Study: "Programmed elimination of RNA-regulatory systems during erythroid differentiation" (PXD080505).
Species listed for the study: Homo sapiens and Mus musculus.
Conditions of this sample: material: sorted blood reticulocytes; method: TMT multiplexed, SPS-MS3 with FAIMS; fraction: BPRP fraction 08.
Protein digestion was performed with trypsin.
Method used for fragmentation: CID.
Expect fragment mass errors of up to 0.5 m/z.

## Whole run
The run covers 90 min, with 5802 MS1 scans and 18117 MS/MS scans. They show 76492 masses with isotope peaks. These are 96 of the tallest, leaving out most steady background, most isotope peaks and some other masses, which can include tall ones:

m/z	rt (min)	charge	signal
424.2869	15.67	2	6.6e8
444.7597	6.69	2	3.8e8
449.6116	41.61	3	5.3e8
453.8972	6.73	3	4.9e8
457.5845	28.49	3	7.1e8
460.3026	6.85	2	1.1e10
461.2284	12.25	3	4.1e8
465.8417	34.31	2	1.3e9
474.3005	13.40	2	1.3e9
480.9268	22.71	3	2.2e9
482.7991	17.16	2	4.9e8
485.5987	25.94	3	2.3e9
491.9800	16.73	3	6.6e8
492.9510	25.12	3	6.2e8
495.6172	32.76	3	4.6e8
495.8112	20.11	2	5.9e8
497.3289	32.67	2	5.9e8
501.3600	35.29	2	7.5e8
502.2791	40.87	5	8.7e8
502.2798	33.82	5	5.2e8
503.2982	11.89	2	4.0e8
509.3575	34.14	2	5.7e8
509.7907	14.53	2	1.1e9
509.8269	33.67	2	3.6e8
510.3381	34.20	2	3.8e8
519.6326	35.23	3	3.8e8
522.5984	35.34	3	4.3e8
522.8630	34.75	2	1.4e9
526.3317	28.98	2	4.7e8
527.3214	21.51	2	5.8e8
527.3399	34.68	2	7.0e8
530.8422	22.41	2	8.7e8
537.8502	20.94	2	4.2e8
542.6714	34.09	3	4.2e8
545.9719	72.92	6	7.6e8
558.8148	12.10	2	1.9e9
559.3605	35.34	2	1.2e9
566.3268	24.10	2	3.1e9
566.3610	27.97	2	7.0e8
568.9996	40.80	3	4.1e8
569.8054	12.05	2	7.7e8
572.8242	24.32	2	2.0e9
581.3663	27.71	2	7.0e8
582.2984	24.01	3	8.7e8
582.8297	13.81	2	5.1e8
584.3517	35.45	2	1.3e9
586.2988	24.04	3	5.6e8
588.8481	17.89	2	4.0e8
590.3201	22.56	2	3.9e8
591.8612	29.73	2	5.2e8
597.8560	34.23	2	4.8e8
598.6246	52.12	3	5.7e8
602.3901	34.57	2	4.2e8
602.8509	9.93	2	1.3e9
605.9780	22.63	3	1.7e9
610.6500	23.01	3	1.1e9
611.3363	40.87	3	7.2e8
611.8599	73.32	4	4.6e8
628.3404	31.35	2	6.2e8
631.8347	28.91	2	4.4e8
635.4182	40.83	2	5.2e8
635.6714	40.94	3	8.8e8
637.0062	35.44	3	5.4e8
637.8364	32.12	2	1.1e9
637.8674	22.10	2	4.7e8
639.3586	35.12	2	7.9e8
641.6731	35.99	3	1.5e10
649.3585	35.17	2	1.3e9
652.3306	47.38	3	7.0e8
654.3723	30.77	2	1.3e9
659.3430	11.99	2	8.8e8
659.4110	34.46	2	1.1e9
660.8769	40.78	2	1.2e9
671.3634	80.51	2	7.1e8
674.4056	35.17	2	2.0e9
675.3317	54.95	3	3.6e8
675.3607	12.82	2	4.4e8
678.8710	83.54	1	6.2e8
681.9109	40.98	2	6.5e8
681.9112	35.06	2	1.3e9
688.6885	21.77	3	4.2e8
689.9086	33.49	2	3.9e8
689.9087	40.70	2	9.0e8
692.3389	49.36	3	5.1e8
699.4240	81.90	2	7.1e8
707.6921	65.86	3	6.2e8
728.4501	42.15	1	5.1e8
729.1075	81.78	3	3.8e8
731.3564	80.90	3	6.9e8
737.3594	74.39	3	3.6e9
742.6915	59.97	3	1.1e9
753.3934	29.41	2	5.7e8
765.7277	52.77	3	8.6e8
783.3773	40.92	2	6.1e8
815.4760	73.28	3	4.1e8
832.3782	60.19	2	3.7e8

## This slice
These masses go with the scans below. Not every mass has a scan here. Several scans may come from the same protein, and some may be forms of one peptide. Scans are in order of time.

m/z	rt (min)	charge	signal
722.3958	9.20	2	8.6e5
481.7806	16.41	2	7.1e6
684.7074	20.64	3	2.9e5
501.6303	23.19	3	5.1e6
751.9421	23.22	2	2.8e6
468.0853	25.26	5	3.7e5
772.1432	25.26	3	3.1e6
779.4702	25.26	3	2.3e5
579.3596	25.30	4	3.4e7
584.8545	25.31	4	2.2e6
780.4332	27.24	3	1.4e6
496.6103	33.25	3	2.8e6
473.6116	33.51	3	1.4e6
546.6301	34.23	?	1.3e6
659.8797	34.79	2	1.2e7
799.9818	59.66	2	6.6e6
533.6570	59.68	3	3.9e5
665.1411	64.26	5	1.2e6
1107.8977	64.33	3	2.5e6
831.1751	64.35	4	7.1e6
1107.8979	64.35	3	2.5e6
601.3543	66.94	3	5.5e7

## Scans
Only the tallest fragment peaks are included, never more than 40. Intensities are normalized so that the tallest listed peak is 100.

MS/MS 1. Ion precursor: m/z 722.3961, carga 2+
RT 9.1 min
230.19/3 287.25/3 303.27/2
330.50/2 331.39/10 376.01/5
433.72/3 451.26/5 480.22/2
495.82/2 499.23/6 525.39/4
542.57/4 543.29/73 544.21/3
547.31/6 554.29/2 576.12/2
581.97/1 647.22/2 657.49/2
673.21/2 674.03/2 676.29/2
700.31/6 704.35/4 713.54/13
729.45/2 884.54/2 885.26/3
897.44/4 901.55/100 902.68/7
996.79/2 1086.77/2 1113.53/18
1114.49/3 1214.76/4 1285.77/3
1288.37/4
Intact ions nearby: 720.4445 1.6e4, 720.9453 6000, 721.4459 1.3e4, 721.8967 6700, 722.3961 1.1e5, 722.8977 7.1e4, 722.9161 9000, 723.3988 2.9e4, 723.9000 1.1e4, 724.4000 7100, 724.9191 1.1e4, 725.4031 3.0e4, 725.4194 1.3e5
Peak annotations:
ion	m/z
a1	303.27
b1	331.39
y6²⁺	451.26
b3-H2O	525.39
b3	543.29
b3 iso1	544.21
y3	547.31
parent-H2O²⁺	713.54
b6	897.44
y6	901.55
y6 iso1	902.68
y8	1113.53
y8 iso1	1114.49
Interpretation: [TMT6plex]-TPDPQENGK[TMT6plex] [99%]

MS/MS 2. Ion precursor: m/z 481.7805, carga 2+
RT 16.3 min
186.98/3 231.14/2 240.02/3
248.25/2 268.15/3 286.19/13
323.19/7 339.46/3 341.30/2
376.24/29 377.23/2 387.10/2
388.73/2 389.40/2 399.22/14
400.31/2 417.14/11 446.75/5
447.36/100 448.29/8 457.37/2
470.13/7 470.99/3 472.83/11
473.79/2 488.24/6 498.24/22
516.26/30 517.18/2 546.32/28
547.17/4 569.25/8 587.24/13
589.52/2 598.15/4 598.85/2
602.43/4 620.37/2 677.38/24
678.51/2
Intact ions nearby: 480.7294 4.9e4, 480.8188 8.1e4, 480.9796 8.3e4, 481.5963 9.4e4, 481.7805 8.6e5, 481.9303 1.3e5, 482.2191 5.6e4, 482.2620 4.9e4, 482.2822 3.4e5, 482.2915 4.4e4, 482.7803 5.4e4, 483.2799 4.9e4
Peak annotations:
ion	m/z
b2	186.98
b3-H2O	268.15
b3	286.19
y1	376.24
y1 iso1	377.23
b4-H2O	399.22
b4-H2O iso1	400.31
b4	417.14
y2	447.36
y2 iso1	448.29
parent-H2O²⁺	472.83
a5	488.24
b5-H2O	498.24
b5	516.26
b5 iso1	517.18
y3	546.32
y3 iso1	547.17
b6-H2O	569.25
b6	587.24
y4	677.38
y4 iso1	678.51
Interpretation: EGVMVAK[TMT6plex] [98%]

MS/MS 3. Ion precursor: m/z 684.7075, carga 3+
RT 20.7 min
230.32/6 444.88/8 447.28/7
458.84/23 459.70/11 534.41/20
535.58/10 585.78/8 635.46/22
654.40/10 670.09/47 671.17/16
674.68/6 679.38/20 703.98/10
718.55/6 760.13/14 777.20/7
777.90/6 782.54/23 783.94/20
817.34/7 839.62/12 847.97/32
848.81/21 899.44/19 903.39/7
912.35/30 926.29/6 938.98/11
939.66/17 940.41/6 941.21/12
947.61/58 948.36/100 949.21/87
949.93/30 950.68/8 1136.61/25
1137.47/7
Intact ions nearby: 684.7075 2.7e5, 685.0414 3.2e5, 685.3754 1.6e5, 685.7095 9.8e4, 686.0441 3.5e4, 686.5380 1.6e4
Peak annotations:
ion	m/z
y2	447.28
b6²⁺	458.84
y3	534.41
b9²⁺	585.78
y4	635.46
y12²⁺	703.98
b12²⁺	760.13
y5	782.54
y13²⁺	783.94
y14²⁺	847.97
b6-NH3	899.44
y9	1136.61
y9 iso1	1137.47
Interpretation: [TMT6plex]-QQC[Carbamidomethyl]GGRPGVTFTSAK[TMT6plex] [99%]

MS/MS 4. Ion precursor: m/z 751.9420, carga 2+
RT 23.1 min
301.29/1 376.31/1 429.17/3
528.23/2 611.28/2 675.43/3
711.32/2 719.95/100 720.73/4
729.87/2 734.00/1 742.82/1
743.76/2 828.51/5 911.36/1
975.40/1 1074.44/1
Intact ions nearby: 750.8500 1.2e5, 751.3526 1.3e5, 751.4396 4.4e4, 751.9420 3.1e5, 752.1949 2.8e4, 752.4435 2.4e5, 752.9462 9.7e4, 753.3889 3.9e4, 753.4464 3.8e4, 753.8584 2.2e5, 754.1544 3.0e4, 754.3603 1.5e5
Peak annotations:
ion	m/z
y1	376.31
b2	429.17
b4	675.43
parent-NH3²⁺	743.76
y6	828.51
Interpretation: [TMT6plex]-AQVM[Oxidation]PNGALK[TMT6plex] [90%]

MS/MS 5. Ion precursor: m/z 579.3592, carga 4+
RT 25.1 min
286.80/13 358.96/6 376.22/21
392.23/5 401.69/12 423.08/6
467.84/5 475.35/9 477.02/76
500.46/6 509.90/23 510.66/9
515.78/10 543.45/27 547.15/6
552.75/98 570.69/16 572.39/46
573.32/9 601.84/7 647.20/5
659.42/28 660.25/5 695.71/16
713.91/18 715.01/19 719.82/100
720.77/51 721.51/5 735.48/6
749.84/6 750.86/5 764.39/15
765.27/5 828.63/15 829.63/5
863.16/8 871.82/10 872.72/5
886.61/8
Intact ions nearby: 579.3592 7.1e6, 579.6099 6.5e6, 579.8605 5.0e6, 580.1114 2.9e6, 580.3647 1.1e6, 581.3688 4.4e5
Peak annotations:
ion	m/z
y3²⁺	286.80
b2²⁺	358.96
y1	376.22
y2	475.35
b6³⁺	477.02
b8³⁺	552.75
y3	572.39
y3 iso1	573.32
b4²⁺	601.84
y4	659.42
y4 iso1	660.25
b6²⁺	715.01
y9²⁺	735.48
b7²⁺	764.39
b8²⁺	828.63
b9-H2O²⁺	863.16
b9²⁺	871.82
y6	886.61
Interpretation: [TMT6plex]-K[TMT6plex]EEK[TMT6plex]PEVQSPVK[TMT6plex] [99%]

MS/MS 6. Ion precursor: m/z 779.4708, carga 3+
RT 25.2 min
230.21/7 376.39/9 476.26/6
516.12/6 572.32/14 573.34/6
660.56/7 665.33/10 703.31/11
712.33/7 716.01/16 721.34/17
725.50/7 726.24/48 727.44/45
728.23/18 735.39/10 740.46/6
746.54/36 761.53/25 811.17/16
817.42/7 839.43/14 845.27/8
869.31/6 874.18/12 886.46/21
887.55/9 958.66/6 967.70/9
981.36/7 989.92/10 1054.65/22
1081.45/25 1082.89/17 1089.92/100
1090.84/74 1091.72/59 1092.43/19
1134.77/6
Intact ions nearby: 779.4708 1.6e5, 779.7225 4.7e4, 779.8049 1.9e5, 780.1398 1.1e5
Relative to scan 5, this peptide measures about 21.98 Da heavier. Shared peaks include that scan's y1, y3 and y6. Moved by the same mass, divided by the ion's charge: that scan's b6²⁺ to 726.24, b8²⁺ to 839.43, y9²⁺ to 746.54.
Peak annotations:
ion	m/z
y1	376.39
y3	572.32
y3 iso1	573.34
b6²⁺	726.24
y9²⁺	746.54
y10²⁺	811.17
a3	817.42
b8²⁺	839.43
b3	845.27
b9-H2O²⁺	874.18
y6	886.46
y6 iso1	887.55
b11²⁺	981.36
y8	1134.77
Interpretation: [TMT6plex]-K[TMT6plex]EEK[TMT6plex]PEVQSPVK[TMT6plex] with a sodium ion in place of a proton (+21.982 Da); the site is not settled [90%]

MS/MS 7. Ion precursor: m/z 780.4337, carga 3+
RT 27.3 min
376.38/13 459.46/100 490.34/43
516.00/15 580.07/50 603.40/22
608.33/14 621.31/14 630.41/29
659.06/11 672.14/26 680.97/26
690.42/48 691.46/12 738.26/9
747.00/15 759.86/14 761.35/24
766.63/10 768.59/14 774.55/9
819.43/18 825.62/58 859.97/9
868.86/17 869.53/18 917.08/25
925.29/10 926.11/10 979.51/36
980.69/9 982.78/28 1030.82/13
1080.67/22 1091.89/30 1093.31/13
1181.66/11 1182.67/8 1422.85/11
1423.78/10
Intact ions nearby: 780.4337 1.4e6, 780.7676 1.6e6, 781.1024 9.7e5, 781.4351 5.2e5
Peak annotations:
ion	m/z
y1	376.38
b4²⁺	459.46
y2	490.34
b5²⁺	516.00
b6²⁺	580.07
y3	603.40
b7²⁺	630.41
b8-H2O²⁺	672.14
b8²⁺	680.97
y4	690.42
y4 iso1	691.46
b9²⁺ or y11-NH3²⁺	761.35
y5	819.43
b10²⁺	825.62
b11-H2O²⁺	859.97
b11²⁺	868.86
y6	979.51
y6 iso1	980.69
b13²⁺	982.78
y7	1080.67
y8	1181.66
y8 iso1	1182.67
y10	1422.85
y10 iso1	1423.78
Interpretation: [TMT6plex]-K[TMT6plex]NTDLQTTC[Carbamidomethyl]ESLNK[TMT6plex] [99%]

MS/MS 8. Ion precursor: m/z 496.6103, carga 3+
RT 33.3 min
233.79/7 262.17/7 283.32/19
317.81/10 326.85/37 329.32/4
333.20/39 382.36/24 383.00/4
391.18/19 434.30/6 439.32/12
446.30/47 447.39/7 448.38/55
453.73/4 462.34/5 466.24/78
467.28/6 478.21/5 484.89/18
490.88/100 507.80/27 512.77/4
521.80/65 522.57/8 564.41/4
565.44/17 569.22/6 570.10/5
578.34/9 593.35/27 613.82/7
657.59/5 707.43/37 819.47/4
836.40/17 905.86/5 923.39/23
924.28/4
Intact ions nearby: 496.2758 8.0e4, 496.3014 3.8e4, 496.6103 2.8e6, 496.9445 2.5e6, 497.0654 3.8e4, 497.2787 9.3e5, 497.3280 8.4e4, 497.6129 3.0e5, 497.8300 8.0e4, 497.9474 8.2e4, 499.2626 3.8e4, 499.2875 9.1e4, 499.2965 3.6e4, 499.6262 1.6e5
Peak annotations:
ion	m/z
b2²⁺	233.79
y2	262.17
b3²⁺	283.32
b4-H2O²⁺	317.81
b4²⁺	326.85
b1	329.32
y3	333.20
b5-H2O²⁺	382.36
b5²⁺	391.18
b6-H2O²⁺	439.32
y4	446.30
y4 iso1	447.39
b6²⁺	448.38
y8²⁺	462.34
b2	466.24
b2 iso1	467.28
parent-H2O³⁺	490.88
b7-H2O²⁺	512.77
b7²⁺	521.80
b3	565.44
b8²⁺	578.34
y5	593.35
b9²⁺	613.82
b10²⁺	657.59
y6	707.43
y7-NH3	819.47
y7	836.40
y8	923.39
y8 iso1	924.28
Interpretation: [TMT6plex]-VHVSENFLASR [99%]

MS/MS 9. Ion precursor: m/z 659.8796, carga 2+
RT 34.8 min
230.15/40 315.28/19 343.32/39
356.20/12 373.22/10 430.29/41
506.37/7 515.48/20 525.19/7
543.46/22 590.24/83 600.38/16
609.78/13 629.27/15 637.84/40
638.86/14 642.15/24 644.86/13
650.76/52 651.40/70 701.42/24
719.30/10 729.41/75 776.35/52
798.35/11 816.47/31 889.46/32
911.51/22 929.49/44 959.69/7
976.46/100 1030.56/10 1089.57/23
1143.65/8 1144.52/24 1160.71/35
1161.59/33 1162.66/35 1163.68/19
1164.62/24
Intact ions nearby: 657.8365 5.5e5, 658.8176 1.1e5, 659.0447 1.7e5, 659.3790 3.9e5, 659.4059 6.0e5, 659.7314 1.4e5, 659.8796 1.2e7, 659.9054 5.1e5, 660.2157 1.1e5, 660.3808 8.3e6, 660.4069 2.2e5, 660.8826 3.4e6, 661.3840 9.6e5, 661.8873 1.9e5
Peak annotations:
ion	m/z
a1	315.28
b1	343.32
y3-NH3	373.22
b2	430.29
a3	515.48
b3-H2O	525.19
b3	543.46
y5	590.24
b4	600.38
parent-H2O²⁺	650.76
a5 or y6-H2O	701.42
y6	719.30
b5	729.41
y7	776.35
b6-H2O	798.35
b6	816.47
y8	889.46
b7-H2O	911.51
b7	929.49
y9	976.46
b8	1030.56
b9	1144.52
Interpretation: [TMT6plex]-LSIGESITNR [99%]

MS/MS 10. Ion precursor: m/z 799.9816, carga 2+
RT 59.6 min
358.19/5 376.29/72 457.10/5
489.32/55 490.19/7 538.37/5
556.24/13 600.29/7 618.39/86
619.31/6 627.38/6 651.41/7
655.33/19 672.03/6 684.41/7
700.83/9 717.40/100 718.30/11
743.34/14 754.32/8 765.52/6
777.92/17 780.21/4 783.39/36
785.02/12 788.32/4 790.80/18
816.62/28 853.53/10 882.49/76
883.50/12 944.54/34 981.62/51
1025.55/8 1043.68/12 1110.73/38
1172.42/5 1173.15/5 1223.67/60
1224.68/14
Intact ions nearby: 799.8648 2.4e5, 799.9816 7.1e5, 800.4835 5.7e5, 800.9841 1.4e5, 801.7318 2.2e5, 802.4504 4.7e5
Peak annotations:
ion	m/z
y1-H2O	358.19
y1	376.29
y2	489.32
y2 iso1	490.19
b5-H2O	538.37
b5	556.24
y3-H2O	600.29
y3	618.39
y3 iso1	619.31
a6	627.38
y9²⁺	651.41
b6	655.33
y10²⁺	700.83
y4	717.40
y4 iso1	718.30
b7-H2O	765.52
b7	783.39
parent-H2O²⁺	790.80
y5	816.62
b8	882.49
b8 iso1	883.50
y6	944.54
b9	981.62
y7-H2O	1025.55
y7	1043.68
b10	1110.73
b11	1223.67
b11 iso1	1224.68
Interpretation: VVVEEVQVVELK[TMT6plex] [99%]

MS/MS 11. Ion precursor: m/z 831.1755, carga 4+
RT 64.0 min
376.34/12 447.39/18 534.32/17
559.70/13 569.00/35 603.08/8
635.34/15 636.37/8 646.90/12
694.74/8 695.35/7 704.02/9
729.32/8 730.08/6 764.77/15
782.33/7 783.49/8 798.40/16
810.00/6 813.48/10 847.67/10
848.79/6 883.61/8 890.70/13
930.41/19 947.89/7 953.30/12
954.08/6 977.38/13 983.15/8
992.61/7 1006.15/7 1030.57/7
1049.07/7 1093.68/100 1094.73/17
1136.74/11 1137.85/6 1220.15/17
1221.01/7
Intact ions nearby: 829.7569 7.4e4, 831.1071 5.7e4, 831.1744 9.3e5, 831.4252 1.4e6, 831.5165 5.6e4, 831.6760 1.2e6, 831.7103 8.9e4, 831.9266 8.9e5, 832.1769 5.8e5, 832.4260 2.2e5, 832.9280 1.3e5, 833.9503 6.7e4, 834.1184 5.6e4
Compared with scan 3, this peptide measures about 1269.57 Da heavier. Shared peaks include that scan's y2, y3, y4, y9 and y12²⁺. Moved by the same mass, divided by the ion's charge: that scan's b6²⁺ to 1093.68 (b17²⁺ here), b9²⁺ to 1220.15 (b20²⁺ here).
Peak annotations:
ion	m/z
y1	376.34
y2	447.39
y3	534.32
y9²⁺	569.00
y4	635.34
y10²⁺	646.90
b4-H2O	695.35
y12²⁺	704.02
y19³⁺	764.77
y6	883.61
y16-H2O²⁺	983.15
b7	1030.57
b17²⁺	1093.68
y9	1136.74
y9 iso1	1137.85
b20²⁺	1220.15
Interpretation: [TMT6plex]-AEWPSETPVLC[Carbamidomethyl]QQC[Carbamidomethyl]GGRPGVTFTSAK[TMT6plex] [99%]

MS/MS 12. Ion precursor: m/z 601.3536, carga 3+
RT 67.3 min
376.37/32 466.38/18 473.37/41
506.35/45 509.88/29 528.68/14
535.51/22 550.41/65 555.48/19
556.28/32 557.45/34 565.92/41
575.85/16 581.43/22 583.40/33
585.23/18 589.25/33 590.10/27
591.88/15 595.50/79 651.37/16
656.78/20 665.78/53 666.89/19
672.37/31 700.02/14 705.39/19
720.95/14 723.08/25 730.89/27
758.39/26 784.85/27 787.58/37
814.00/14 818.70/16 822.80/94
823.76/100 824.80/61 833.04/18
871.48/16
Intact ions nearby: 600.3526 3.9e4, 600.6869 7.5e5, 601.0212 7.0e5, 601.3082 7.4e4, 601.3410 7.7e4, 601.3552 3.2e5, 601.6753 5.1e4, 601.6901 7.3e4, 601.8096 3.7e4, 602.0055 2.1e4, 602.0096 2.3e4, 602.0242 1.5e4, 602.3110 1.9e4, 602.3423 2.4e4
Peak annotations:
ion	m/z
y1	376.37
y6²⁺	466.38
y2	473.37
y8²⁺	565.92
parent-H2O³⁺	595.50
b10²⁺	665.78
b4	672.37
y11²⁺	730.89
y5	818.70
b6	871.48
Interpretation: [TMT6plex]-LSLEQALPPEPK[TMT6plex], carrying a sodium ion in place of a proton (+21.982 Da) at an undetermined site [90%]

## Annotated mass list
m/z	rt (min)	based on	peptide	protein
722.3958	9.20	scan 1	[TMT6plex]-TPDPQENGK[TMT6plex]	Trak2
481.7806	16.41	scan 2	EGVMVAK[TMT6plex]	Rps10 (or a close relative)
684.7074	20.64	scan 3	[TMT6plex]-QQC[Carbamidomethyl]GGRPGVTFTSAK[TMT6plex]	Ube2o
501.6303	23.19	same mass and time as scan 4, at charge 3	[TMT6plex]-AQVM[Oxidation]PNGALK[TMT6plex]	Ube2o
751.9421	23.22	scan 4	[TMT6plex]-AQVM[Oxidation]PNGALK[TMT6plex]	Ube2o
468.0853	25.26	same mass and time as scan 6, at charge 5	[TMT6plex]-K[TMT6plex]EEK[TMT6plex]PEVQSPVK[TMT6plex] with a sodium ion in place of a proton (+21.982 Da) (unlocalised)	Ube2o
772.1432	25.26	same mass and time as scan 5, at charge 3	[TMT6plex]-K[TMT6plex]EEK[TMT6plex]PEVQSPVK[TMT6plex]	Ube2o
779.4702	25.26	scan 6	[TMT6plex]-K[TMT6plex]EEK[TMT6plex]PEVQSPVK[TMT6plex] and a sodium ion in place of a proton (+21.982 Da), position not fixed by the fragments	Ube2o
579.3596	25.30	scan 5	[TMT6plex]-K[TMT6plex]EEK[TMT6plex]PEVQSPVK[TMT6plex]	Ube2o
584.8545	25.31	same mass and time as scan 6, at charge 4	[TMT6plex]-K[TMT6plex]EEK[TMT6plex]PEVQSPVK[TMT6plex] plus a sodium ion in place of a proton (+21.982 Da), site not determined	Ube2o
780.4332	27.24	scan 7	[TMT6plex]-K[TMT6plex]NTDLQTTC[Carbamidomethyl]ESLNK[TMT6plex]	Cip2a
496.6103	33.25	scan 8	[TMT6plex]-VHVSENFLASR	Trak2
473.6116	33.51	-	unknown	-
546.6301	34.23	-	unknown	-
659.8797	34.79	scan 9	[TMT6plex]-LSIGESITNR	Trak2
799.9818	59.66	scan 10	VVVEEVQVVELK[TMT6plex]	Ube2o
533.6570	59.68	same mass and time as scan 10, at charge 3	VVVEEVQVVELK[TMT6plex]	Ube2o
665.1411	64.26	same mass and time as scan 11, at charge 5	[TMT6plex]-AEWPSETPVLC[Carbamidomethyl]QQC[Carbamidomethyl]GGRPGVTFTSAK[TMT6plex]	Ube2o
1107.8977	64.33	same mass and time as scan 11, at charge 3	[TMT6plex]-AEWPSETPVLC[Carbamidomethyl]QQC[Carbamidomethyl]GGRPGVTFTSAK[TMT6plex]	Ube2o
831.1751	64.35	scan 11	[TMT6plex]-AEWPSETPVLC[Carbamidomethyl]QQC[Carbamidomethyl]GGRPGVTFTSAK[TMT6plex]	Ube2o
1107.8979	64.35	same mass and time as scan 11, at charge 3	[TMT6plex]-AEWPSETPVLC[Carbamidomethyl]QQC[Carbamidomethyl]GGRPGVTFTSAK[TMT6plex]	Ube2o
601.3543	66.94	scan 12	[TMT6plex]-LSLEQALPPEPK[TMT6plex] + a sodium ion in place of a proton (+21.982 Da) (site open)	Faf1

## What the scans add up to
- Scans 1, 8 and 9: 3 peptides of Trafficking protein, kinesin binding 2 (Trak2, Q6P9N8). These scans cover residues 717-726, 795-805 and 848-856 of its 913 residues.
- Scans 3, 4, 5, 6, 10 and 11: 5 peptides of (E3-independent) E2 ubiquitin-conjugating enzyme UBE2O (Ube2o, Q6ZPJ3). These scans cover residues 289-300, 885-922 and 1152-1161 of its 1288 residues.